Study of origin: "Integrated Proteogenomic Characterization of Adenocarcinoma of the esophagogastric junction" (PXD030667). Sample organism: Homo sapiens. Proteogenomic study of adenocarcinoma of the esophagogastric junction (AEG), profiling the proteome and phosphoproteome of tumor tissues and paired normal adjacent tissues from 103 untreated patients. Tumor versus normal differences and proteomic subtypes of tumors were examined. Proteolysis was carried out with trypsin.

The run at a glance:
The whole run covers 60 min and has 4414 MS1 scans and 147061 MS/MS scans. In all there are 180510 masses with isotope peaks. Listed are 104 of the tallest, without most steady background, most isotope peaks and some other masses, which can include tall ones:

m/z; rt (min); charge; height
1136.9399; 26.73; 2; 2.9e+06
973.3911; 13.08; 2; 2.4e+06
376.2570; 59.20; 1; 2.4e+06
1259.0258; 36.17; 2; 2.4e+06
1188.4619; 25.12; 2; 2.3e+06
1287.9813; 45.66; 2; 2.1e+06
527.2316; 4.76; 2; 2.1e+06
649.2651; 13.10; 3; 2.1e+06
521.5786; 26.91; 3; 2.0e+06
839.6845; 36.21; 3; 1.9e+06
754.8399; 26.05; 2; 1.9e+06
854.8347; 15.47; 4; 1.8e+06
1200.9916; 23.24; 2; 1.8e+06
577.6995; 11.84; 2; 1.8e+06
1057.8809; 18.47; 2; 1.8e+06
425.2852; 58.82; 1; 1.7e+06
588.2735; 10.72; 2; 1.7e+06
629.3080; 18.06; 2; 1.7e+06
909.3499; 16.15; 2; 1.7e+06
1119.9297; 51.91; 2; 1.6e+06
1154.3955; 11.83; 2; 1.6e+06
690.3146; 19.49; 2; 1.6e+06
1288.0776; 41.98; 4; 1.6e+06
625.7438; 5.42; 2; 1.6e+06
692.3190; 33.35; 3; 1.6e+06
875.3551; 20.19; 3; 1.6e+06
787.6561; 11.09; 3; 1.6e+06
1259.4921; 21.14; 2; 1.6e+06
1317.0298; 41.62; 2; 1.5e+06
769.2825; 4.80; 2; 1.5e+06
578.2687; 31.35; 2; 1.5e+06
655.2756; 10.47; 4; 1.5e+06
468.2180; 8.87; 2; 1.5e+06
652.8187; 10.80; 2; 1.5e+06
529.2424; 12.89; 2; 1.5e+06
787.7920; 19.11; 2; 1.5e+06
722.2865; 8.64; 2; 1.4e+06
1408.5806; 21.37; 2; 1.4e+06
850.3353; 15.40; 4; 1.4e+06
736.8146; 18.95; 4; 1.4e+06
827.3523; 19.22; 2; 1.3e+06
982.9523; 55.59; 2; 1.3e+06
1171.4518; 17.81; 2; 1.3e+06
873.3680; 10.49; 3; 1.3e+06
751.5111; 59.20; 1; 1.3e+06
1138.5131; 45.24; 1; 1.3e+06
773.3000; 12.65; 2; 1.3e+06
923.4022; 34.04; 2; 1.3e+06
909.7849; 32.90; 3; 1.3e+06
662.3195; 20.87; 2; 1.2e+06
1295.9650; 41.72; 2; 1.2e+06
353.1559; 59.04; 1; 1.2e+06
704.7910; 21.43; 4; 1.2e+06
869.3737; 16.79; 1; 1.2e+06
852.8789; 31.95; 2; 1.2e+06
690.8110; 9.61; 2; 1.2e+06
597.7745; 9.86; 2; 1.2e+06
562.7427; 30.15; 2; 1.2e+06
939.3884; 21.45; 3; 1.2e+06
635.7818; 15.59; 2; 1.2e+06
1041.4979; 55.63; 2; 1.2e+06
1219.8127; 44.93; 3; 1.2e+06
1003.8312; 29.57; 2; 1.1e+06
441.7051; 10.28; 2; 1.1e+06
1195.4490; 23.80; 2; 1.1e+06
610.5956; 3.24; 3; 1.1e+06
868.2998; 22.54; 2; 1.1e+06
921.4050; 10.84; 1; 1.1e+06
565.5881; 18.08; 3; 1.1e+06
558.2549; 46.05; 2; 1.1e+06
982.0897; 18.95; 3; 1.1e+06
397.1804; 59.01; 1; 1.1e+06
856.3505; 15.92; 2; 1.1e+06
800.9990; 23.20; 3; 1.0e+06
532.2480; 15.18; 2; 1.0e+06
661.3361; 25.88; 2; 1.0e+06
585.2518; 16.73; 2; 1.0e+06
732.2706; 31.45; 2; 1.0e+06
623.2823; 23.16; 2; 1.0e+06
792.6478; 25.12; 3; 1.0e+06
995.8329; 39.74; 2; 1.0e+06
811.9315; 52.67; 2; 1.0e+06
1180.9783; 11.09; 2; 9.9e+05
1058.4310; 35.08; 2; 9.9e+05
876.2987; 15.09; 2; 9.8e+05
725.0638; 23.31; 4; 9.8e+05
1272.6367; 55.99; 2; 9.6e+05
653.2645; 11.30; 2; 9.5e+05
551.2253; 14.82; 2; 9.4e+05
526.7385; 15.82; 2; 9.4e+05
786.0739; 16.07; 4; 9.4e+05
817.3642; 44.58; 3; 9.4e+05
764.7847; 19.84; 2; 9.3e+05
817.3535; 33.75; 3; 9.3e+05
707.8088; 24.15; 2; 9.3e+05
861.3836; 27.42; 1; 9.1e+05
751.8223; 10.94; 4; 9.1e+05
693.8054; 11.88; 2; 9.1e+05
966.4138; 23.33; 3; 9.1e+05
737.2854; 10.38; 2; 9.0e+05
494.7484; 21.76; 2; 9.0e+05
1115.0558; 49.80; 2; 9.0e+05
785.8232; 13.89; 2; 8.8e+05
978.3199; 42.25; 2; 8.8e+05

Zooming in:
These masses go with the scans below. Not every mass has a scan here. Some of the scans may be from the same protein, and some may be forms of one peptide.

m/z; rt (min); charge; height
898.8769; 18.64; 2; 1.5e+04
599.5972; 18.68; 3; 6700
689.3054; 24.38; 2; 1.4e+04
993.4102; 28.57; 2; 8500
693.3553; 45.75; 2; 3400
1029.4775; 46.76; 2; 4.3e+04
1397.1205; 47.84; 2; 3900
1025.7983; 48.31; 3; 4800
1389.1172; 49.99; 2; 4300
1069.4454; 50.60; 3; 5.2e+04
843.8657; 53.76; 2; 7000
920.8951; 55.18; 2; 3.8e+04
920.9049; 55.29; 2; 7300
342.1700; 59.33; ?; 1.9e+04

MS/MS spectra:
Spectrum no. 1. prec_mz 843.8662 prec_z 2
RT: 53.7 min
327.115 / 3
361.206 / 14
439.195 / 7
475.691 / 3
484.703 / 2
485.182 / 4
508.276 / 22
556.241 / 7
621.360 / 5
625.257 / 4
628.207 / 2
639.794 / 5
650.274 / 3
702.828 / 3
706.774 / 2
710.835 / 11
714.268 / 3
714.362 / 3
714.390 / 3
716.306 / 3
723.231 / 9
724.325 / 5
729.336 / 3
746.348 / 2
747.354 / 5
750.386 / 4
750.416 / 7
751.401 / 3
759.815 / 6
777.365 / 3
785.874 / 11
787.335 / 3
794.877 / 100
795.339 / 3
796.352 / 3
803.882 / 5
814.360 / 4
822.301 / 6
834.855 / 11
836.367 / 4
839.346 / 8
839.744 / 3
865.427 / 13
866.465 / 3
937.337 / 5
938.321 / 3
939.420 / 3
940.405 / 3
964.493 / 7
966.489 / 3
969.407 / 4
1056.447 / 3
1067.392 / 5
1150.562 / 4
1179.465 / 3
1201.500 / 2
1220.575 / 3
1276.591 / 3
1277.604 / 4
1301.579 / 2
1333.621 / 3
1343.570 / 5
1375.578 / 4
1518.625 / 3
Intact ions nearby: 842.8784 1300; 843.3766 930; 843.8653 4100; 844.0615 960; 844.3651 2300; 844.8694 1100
Call: PASGGS[Phospho]GEVDELFDVK (fairly high, 90%); or PAS[Phospho]GGSGEVDELFDVK (very low, 5%)
The fragments leave the site open.
Fragment matches for the first candidate: 794.877 -> prec-H3PO4^2 | 508.276 -> y4 | 361.206 -> y3 | 865.427 -> y7 | 710.835 -> y14-H3PO4^2 | 834.855 -> prec-H2O^2 | 723.231 -> b8 | 839.346 -> b10-H3PO4 | 964.493 -> y8 | 439.195 -> b6-H3PO4 | 750.416 -> y6 | 759.815 -> y14^2 | 822.301 -> b9 | 621.360 -> y5 | 724.325 -> b9-H3PO4 | 937.337 -> b10 | 1343.570 -> b14-H3PO4 | 625.257 -> b8-H3PO4 | 1150.562 -> y10 | 1277.604 -> y12-H3PO4+i | 795.339 -> y15^2 | 1333.621 -> y13-H3PO4 | 650.274 -> y11-H2O^2 | 1276.591 -> y12-H3PO4 | 716.306 -> y13^2 | 1179.465 -> b12 | 1518.625 -> y14 | 746.348 -> y15-H3PO4^2

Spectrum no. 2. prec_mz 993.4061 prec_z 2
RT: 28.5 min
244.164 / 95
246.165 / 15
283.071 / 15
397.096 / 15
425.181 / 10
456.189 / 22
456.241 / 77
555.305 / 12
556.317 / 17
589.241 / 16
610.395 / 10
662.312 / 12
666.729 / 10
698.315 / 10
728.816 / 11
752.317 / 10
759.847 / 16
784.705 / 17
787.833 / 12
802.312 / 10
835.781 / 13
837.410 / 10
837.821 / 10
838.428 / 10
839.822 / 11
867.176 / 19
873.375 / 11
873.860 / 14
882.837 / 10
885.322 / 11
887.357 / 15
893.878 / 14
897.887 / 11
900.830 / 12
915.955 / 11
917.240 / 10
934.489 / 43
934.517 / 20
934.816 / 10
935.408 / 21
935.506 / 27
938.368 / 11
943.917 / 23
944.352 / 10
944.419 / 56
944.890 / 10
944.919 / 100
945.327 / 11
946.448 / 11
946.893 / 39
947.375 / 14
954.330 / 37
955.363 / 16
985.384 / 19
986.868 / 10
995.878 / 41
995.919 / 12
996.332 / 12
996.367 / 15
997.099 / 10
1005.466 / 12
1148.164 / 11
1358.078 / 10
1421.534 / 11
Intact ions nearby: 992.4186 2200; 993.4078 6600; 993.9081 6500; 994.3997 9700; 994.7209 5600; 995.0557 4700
Call: [Gln->pyro-Glu]-QEEEDRDS[Phospho]PGPQVPDPK (fairly high, 90%)
Fragment matches: 944.919 -> prec-H3PO4^2+i | 244.164 -> y2 | 456.241 -> y4 | 944.419 -> prec-H3PO4^2 | 934.489 -> y9 | 954.330 -> b8-H3PO4 | 759.847 -> y14-H3PO4^2 | 555.305 -> y5 | 885.322 -> b7 | 873.375 -> y15^2

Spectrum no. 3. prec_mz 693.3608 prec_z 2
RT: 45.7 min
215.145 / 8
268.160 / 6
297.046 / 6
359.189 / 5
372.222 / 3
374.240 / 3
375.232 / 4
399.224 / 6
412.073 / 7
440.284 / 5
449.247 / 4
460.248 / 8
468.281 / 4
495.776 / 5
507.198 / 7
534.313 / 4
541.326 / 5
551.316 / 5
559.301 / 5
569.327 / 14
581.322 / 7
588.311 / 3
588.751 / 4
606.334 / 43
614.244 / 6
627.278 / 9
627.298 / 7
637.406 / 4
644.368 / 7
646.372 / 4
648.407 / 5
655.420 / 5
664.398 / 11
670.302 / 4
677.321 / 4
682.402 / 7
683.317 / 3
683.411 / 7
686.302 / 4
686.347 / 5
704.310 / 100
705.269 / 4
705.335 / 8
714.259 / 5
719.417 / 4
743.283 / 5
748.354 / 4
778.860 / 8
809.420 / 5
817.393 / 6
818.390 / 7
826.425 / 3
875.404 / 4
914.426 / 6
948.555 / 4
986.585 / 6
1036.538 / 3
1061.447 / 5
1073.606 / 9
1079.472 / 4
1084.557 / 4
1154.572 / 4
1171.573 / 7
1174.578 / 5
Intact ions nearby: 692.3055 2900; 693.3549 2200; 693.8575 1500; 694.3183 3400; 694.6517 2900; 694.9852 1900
Call: TISGPLIPPAS[Phospho]PR (fairly high, 90%)
Fragment matches: 704.310 -> y6 | 606.334 -> y6-H3PO4 | 569.327 -> b6 | 664.398 -> b7-H2O | 1073.606 -> y11-H3PO4 | 644.368 -> prec-H3PO4^2 | 1171.573 -> y11 | 682.402 -> b7 | 986.585 -> y10-H3PO4 | 817.393 -> y7 | 551.316 -> b6-H2O | 359.189 -> b4 | 1084.557 -> y10 | 686.302 -> y6-H2O | 1154.572 -> y11-NH3 | 719.417 -> y7-H3PO4

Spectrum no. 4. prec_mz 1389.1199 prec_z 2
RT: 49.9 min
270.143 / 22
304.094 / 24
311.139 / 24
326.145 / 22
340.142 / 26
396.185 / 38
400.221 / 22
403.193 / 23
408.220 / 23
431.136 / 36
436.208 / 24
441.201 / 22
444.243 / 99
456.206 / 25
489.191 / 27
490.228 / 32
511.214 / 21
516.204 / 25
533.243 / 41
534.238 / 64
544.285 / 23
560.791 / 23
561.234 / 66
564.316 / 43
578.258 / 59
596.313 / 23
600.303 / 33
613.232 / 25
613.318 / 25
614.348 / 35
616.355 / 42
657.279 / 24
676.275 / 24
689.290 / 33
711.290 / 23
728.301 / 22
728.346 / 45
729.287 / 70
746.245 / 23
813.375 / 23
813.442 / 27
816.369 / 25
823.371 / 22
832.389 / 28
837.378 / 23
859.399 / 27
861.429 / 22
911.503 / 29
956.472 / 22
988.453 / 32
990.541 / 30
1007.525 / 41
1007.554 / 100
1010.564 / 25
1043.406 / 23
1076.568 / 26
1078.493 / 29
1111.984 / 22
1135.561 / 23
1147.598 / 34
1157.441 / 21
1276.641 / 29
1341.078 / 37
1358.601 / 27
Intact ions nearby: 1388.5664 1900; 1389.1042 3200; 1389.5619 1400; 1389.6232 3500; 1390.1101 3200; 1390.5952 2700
Call: MDSNIQGIENPGFEAS[Phospho]PPAQGIPEAK (fairly high, 90%)
Fragment matches: 1007.554 -> y10 | 444.243 -> y4 | 729.287 -> b7-NH3 | 561.234 -> b5 | 564.316 -> int. PPAQGI | 614.348 -> y6 | 1147.598 -> y12-H3PO4 | 689.290 -> b6 | 988.453 -> b9 | 990.541 -> y10-NH3 | 1276.641 -> y13-H3PO4 | 813.442 -> y8 | 859.399 -> b8 | 1076.568 -> y11-H3PO4 | 728.301 -> b7-H2O

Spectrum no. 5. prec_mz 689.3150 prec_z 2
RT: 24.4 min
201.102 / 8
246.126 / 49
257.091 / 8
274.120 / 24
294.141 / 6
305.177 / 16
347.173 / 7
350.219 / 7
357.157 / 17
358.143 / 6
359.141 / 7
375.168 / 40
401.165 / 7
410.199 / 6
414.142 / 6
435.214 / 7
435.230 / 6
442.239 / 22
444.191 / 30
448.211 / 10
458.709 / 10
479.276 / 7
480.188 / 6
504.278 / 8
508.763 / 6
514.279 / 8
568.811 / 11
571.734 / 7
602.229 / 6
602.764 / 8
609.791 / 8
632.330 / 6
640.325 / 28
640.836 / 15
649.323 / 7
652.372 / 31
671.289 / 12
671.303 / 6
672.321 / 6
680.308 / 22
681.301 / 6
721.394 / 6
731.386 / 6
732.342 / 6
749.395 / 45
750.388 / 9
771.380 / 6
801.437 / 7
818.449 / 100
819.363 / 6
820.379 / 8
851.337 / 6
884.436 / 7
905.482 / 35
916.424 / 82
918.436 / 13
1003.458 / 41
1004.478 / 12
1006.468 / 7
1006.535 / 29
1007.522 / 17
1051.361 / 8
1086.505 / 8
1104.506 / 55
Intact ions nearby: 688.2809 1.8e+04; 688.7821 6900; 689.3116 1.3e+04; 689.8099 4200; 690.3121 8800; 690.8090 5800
Call: C[Carbamidomethyl]LTSPS[Phospho]PIHSAK (high, 99%)
Fragment matches: 818.449 -> y8-H3PO4 | 916.424 -> y8 | 1104.506 -> y10 | 246.126 -> a2 | 1003.458 -> y9 | 375.168 -> b3 | 905.482 -> y9-H3PO4 | 652.372 -> y6 | 444.191 -> b4-H2O | 1006.535 -> y10-H3PO4 | 640.325 -> prec-H3PO4^2 | 274.120 -> b2 | 442.239 -> y4 | 680.308 -> prec-H2O^2 | 357.157 -> b3-H2O | 305.177 -> y3 | 458.709 -> y8^2 | 1086.505 -> y10-H2O | 571.734 -> b10-H2O^2 | 347.173 -> a3 | 410.199 -> y7^2 | 819.363 -> y7 | 721.394 -> y7-H3PO4 | 435.230 -> int. PIHS

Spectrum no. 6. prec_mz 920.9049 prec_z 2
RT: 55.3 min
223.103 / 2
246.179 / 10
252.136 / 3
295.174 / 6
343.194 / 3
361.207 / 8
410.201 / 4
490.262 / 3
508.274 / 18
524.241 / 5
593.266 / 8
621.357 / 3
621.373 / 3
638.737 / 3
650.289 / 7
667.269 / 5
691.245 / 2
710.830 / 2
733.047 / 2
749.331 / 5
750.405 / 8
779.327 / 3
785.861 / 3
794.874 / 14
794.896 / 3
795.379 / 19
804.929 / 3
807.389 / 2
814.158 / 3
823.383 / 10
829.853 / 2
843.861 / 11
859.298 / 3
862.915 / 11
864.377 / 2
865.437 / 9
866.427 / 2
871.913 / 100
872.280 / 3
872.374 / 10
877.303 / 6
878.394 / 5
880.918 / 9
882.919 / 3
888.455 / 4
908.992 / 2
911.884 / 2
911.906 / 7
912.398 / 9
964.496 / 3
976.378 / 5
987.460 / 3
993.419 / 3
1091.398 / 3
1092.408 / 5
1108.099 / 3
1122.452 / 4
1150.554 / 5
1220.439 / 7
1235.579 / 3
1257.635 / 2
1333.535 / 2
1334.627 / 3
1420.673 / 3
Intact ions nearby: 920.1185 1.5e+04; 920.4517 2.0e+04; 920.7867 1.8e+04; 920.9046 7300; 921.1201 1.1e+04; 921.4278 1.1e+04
Compared with scan 1, the neutral mass is about 154.08 Da heavier. Recurring here: that scan's y3, y4, y5, y6, y7, y8 and y10. Moved by the same mass, divided by the ion's charge: scan 1's b8 to 877.303 (b10 here), b9 to 976.378 (b11 here), b10 to 1091.398 (b12 here), b12 to 1333.535 (b14 here), y15^2 to 872.374 (y17^2 here).
Call: PGPASGGS[Phospho]GEVDELFDVK (high, 98%)
Fragment matches: 871.913 -> prec-H3PO4^2 | 795.379 -> y16-H3PO4^2+i | 508.274 -> y4 | 794.874 -> y16-H3PO4^2 | 843.861 -> y16^2 | 246.179 -> y2 | 872.374 -> y17^2 | 823.383 -> y17-H3PO4^2 | 912.398 -> prec-NH3^2 | 865.437 -> y7 | 750.405 -> y6 | 593.266 -> b8-H3PO4 | 361.207 -> y3 | 650.289 -> b9-H3PO4 | 911.906 -> prec-H2O^2 | 1220.439 -> b13 | 877.303 -> b10 | 878.394 -> b11-H3PO4 | 976.378 -> b11 | 524.241 -> b7 | 1150.554 -> y10 | 1122.452 -> b13-H3PO4 | 410.201 -> b5 | 343.194 -> y3-H2O | 1420.673 -> y14-H3PO4 | 993.419 -> b12-H3PO4 | 964.496 -> y8 | 1091.398 -> b12 | 779.327 -> b10-H3PO4 | 252.136 -> b3 | 490.262 -> y4-H2O | 621.357 -> y5 | 859.298 -> b10-H2O | 1333.535 -> b14 | 691.245 -> b8 | 710.830 -> y14-H3PO4^2

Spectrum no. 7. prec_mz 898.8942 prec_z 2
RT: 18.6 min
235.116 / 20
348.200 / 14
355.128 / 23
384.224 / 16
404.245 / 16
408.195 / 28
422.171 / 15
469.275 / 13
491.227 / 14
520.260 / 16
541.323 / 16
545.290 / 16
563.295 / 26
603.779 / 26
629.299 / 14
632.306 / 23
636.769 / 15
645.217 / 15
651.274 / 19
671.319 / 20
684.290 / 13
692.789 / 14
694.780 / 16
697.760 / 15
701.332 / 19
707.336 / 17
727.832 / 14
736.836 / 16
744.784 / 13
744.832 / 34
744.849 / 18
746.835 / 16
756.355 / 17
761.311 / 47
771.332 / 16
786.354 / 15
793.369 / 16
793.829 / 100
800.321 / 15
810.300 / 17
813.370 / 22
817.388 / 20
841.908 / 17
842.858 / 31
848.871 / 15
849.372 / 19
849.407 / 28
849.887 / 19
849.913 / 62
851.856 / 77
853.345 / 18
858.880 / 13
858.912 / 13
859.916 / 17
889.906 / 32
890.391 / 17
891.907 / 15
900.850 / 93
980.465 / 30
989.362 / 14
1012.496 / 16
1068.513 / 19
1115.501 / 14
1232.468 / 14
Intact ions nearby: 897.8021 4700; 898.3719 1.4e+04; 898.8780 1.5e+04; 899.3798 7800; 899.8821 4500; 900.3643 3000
Call: LPHSQS[Phospho]SPTVSSTC[Carbamidomethyl]TK (low, 40%); or LPHSQSS[Phospho]PTVSSTC[Carbamidomethyl]TK (very low, 35%)
The fragments leave the site open.
Fragment matches for the first candidate: 793.829 -> y14^2 | 849.913 -> prec-H3PO4^2 | 889.906 -> prec-H2O^2 | 980.465 -> y9 | 408.195 -> y3 | 563.295 -> b5 | 632.306 -> b6-H3PO4 | 744.849 -> y14-H3PO4^2 | 890.391 -> prec-NH3^2 | 793.369 -> y15-H3PO4^2 | 545.290 -> b5-H2O | 491.227 -> y4-H2O | 348.200 -> b3

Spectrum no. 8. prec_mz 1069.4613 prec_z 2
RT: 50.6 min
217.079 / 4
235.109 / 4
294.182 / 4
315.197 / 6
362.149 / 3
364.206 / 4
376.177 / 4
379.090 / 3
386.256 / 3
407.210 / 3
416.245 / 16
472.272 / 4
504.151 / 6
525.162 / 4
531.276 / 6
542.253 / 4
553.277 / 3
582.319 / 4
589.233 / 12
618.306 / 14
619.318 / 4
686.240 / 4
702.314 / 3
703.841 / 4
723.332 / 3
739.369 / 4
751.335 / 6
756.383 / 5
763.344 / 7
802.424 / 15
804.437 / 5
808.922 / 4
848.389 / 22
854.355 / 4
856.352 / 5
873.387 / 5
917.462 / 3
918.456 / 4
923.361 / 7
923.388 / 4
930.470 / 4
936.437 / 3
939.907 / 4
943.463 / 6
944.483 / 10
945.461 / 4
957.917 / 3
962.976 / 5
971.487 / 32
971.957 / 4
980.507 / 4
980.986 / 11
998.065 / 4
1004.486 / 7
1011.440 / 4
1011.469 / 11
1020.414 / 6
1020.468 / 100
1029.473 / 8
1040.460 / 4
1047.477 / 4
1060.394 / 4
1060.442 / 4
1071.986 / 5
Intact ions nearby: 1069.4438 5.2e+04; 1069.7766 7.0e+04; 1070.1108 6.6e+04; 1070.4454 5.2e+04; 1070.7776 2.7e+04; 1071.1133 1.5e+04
Call: T[Phospho]RPGSFQS[Phospho]LSDALSDTPAK (low, 55%); or TRPGS[Phospho]FQS[Phospho]LSDALSDTPAK (low, 40%)
The fragments leave the site open.
Fragment matches for the first candidate: 1020.468 -> prec-H3PO4^2 | 416.245 -> y4 | 802.424 -> y8 | 618.306 -> y6 | 1004.486 -> y10 | 531.276 -> y5 | 315.197 -> y3 | 756.383 -> b7-H3PO4 | 1060.442 -> prec-H2O^2 | 923.388 -> b8-H3PO4 | 854.355 -> b7 | 917.462 -> y9

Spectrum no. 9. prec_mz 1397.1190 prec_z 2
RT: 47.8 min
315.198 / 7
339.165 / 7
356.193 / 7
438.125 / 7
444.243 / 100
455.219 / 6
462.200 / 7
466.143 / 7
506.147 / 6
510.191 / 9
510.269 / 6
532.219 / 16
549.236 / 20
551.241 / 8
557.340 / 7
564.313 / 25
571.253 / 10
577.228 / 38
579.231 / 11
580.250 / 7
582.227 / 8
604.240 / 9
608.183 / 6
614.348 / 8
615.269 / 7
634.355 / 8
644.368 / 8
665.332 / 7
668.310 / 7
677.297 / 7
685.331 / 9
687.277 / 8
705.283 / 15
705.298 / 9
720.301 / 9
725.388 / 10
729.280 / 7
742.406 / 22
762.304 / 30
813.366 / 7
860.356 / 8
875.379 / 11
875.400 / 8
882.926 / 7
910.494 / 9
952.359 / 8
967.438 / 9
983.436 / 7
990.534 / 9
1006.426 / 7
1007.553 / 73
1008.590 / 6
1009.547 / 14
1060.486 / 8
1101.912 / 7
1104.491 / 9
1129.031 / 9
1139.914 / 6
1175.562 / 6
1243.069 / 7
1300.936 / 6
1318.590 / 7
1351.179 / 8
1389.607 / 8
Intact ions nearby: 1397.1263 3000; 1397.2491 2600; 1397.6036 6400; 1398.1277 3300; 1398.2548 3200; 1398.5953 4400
Compared with scan 4, the neutral mass is about 16.00 Da heavier. Shared peaks include scan 4's y4, y6 and y10. Moved by the same mass: scan 4's b5 to 577.228, b6 to 705.283, b8 to 875.400.
Call: M[Oxidation]DSNIQGIENPGFEAS[Phospho]PPAQGIPEAK (fairly high, 90%)
Fragment matches: 444.243 -> y4 | 1007.553 -> y10 | 577.228 -> b5 | 762.304 -> b7 | 564.313 -> int. PPAQGI | 742.406 -> y7 | 705.283 -> b6 | 725.388 -> y7-NH3 | 990.534 -> y10-NH3 | 910.494 -> y9 | 614.348 -> y6 | 875.400 -> b8 | 687.277 -> b6-H2O | 356.193 -> int. NIQ

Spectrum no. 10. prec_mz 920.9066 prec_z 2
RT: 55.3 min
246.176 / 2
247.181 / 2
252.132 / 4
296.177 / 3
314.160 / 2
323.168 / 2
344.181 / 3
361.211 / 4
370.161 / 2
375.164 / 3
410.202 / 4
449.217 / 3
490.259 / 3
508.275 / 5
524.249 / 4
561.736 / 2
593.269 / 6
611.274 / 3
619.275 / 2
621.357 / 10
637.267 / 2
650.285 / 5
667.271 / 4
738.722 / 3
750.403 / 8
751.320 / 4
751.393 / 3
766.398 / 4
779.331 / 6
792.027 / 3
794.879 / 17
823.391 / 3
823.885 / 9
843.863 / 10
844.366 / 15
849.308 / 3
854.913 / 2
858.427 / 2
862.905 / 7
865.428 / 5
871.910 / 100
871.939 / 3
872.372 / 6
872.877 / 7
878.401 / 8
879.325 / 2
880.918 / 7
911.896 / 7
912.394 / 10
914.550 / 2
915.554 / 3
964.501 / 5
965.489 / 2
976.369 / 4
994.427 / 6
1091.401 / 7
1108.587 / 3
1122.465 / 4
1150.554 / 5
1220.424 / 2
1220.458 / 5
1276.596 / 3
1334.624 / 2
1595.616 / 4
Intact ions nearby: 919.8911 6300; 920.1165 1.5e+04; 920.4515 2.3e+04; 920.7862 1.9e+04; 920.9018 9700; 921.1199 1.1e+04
Same precursor as scan 6 and at about the same time. The peaks in common include that scan's y4, y5, y6, y7, y8, y10, y16^2 and y17^2.
Call: PGPASGGS[Phospho]GEVDELFDVK (high, 98%)
Fragment matches: 871.910 -> prec-H3PO4^2 | 794.879 -> y16-H3PO4^2 | 844.366 -> y16^2+i | 843.863 -> y16^2 | 621.357 -> y5 | 912.394 -> prec-NH3^2 | 878.401 -> b11-H3PO4 | 750.403 -> y6 | 911.896 -> prec-H2O^2 | 872.877 -> y17^2+i | 1091.401 -> b12 | 779.331 -> b10-H3PO4 | 593.269 -> b8-H3PO4 | 872.372 -> y17^2 | 865.428 -> y7 | 1220.458 -> b13 | 964.501 -> y8 | 1150.554 -> y10 | 650.285 -> b9-H3PO4 | 508.275 -> y4 | 252.132 -> b3 | 1595.616 -> b16 | 1122.465 -> b13-H3PO4 | 524.249 -> b7 | 410.202 -> b5 | 976.369 -> b11 | 361.211 -> y3 | 751.320 -> y14-NH3^2 | 490.259 -> y4-H2O | 1276.596 -> y12-H3PO4 | 823.391 -> y17-H3PO4^2 | 344.181 -> y3-NH3 | 449.217 -> b6-H2O | 323.168 -> b4

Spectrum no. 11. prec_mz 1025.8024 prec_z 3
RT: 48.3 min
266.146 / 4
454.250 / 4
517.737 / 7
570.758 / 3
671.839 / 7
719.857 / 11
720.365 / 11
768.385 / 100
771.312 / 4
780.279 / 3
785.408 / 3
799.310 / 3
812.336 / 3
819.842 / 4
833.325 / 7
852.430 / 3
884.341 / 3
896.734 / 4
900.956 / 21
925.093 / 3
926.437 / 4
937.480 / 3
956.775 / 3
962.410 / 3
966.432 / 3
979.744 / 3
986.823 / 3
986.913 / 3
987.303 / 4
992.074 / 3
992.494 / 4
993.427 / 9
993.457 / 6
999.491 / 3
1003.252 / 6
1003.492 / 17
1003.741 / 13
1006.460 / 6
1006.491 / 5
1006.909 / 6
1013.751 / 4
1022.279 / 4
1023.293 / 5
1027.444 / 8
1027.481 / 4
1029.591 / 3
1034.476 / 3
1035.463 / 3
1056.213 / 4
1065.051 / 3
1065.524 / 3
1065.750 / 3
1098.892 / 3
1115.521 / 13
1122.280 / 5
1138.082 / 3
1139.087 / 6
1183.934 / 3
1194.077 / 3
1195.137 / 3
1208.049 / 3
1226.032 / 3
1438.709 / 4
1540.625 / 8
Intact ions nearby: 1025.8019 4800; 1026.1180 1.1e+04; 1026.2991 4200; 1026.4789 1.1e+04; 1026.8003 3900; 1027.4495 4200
Call: AEPAS[Phospho]PAQDAQEPPAPPPPLPPYASC[Carbamidomethyl]SPR (low, 60%)
Fragment matches: 768.385 -> y14^2 | 900.956 -> y17^2 | 720.365 -> y13^2+i | 719.857 -> y13^2 | 1540.625 -> b15 | 517.737 -> y9^2 | 1438.709 -> y13 | 1034.476 -> y9 | 852.430 -> y16^2

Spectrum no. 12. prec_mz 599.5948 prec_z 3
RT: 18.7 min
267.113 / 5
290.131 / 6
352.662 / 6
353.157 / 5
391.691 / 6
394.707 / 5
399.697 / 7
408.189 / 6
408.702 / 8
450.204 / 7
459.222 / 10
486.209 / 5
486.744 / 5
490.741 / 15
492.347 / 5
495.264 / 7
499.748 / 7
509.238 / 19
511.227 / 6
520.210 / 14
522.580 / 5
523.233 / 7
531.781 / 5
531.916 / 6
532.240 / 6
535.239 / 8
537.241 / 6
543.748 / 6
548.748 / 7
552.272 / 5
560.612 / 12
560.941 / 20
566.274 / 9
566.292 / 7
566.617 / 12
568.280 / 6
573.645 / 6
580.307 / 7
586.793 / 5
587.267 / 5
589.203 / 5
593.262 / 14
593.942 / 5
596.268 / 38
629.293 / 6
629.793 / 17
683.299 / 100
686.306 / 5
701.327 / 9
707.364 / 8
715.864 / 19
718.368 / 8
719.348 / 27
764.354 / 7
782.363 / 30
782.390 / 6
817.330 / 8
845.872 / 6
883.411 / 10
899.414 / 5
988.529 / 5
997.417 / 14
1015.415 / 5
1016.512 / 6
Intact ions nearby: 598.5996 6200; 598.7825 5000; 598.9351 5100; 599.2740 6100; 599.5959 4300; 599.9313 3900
Call: LPHS[Phospho]QSSPTVSSTC[Carbamidomethyl]TK (very low, 30%); or LPHSQS[Phospho]SPTVSSTC[Carbamidomethyl]TK (very low, 30%); or LPHSQSS[Phospho]PTVSSTC[Carbamidomethyl]TK (very low, 30%)
The fragments leave the site open.
Fragment matches for the first candidate: 683.299 -> y6 | 596.268 -> y5 | 782.363 -> y7 | 719.348 -> b7-H3PO4 | 509.238 -> y4 | 490.741 -> y9^2 | 997.417 -> b9-H2O | 459.222 -> b9-H3PO4^2 | 883.411 -> y8 | 817.330 -> b7 | 408.702 -> b8-H3PO4^2 | 764.354 -> y7-H2O | 548.748 -> b10-H2O^2 | 408.189 -> y3 | 290.131 -> y5-NH3^2 | 1016.512 -> b10-H3PO4 | 391.691 -> y7^2 | 686.306 -> b13-H2O^2 | 552.272 -> b11-H3PO4^2 | 1015.415 -> b9

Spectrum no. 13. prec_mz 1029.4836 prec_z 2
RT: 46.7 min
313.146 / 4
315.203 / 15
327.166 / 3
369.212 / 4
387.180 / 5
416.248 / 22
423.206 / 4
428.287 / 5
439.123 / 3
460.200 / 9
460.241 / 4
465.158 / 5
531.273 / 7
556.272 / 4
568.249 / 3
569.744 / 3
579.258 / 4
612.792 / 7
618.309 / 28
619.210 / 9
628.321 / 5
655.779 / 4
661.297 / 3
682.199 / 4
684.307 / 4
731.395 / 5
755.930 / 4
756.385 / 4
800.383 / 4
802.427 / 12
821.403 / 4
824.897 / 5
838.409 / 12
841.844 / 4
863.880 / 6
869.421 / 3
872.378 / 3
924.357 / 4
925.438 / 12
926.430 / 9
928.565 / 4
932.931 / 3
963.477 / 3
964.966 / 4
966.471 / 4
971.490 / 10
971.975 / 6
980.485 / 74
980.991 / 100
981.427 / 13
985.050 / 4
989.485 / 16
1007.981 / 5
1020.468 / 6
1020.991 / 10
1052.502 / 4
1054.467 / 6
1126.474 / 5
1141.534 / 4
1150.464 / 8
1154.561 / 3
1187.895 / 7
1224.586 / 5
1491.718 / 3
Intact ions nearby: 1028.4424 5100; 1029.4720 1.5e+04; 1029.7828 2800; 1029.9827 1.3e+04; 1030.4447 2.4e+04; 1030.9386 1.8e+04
Call: TRPGS[Phospho]FQSLSDALSDTPAK (low, 40%); or T[Phospho]RPGSFQSLSDALSDTPAK (very low, 35%); or TRPGSFQS[Phospho]LSDALSDTPAK (very low, 25%)
The fragments leave the site open.
Fragment matches for the first candidate: 980.991 -> prec-H3PO4^2+i | 980.485 -> prec-H3PO4^2 | 618.309 -> y6 | 416.248 -> y4 | 315.203 -> y3 | 802.427 -> y8 | 531.273 -> y5 | 863.880 -> b16-NH3^2 | 1054.467 -> b9 | 1020.468 -> prec-H2O^2 | 628.321 -> b6-H3PO4 | 731.395 -> y7 | 756.385 -> b7-H3PO4 | 655.779 -> b12-NH3^2 | 924.357 -> b8-NH3 | 872.378 -> b16^2

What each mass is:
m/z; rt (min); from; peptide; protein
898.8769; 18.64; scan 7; LPHSQS[Phospho]SPTVSSTC[Carbamidomethyl]TK (only a guess); DIXDC1 (or a close relative), if the peptide is right
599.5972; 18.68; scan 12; LPHS[Phospho]QSSPTVSSTC[Carbamidomethyl]TK (site uncertain); DIXDC1 (or a close relative)
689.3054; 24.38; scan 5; C[Carbamidomethyl]LTSPS[Phospho]PIHSAK; DIXDC1
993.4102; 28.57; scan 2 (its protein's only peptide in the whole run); [Gln->pyro-Glu]-QEEEDRDS[Phospho]PGPQVPDPK; PHLDB3 (rests on one peptide)
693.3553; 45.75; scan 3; TISGPLIPPAS[Phospho]PR; WIPF3
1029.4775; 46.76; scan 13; TRPGS[Phospho]FQSLSDALSDTPAK (site uncertain); VIPAS39
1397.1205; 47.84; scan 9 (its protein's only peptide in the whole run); M[Oxidation]DSNIQGIENPGFEAS[Phospho]PPAQGIPEAK; VSIR (rests on one peptide)
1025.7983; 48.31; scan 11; AEPAS[Phospho]PAQDAQEPPAPPPPLPPYASC[Carbamidomethyl]SPR (uncertain); WIPF3, if the peptide is right
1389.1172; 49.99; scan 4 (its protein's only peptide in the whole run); MDSNIQGIENPGFEAS[Phospho]PPAQGIPEAK; VSIR (rests on one peptide)
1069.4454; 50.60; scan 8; T[Phospho]RPGSFQS[Phospho]LSDALSDTPAK (site uncertain); VIPAS39
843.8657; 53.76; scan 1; PASGGS[Phospho]GEVDELFDVK (site uncertain); COPE
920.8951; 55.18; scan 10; PGPASGGS[Phospho]GEVDELFDVK; COPE
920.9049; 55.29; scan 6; PGPASGGS[Phospho]GEVDELFDVK; COPE
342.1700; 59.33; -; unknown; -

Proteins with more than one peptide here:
- Scans 1, 6 and 10: 2 peptides of Coatomer subunit epsilon (COPE, O14579). These scans cover residues 6-23 of its 308 residues.
- Scans 5 and 12: 2 peptides of Isoform 2 of Dixin (DIXDC1, Q155Q3-2). These scans cover residues 8-19 and 376-391 of its 472 residues. 1 of the peptides could also come from a close relative. Scan 7 may belong here too.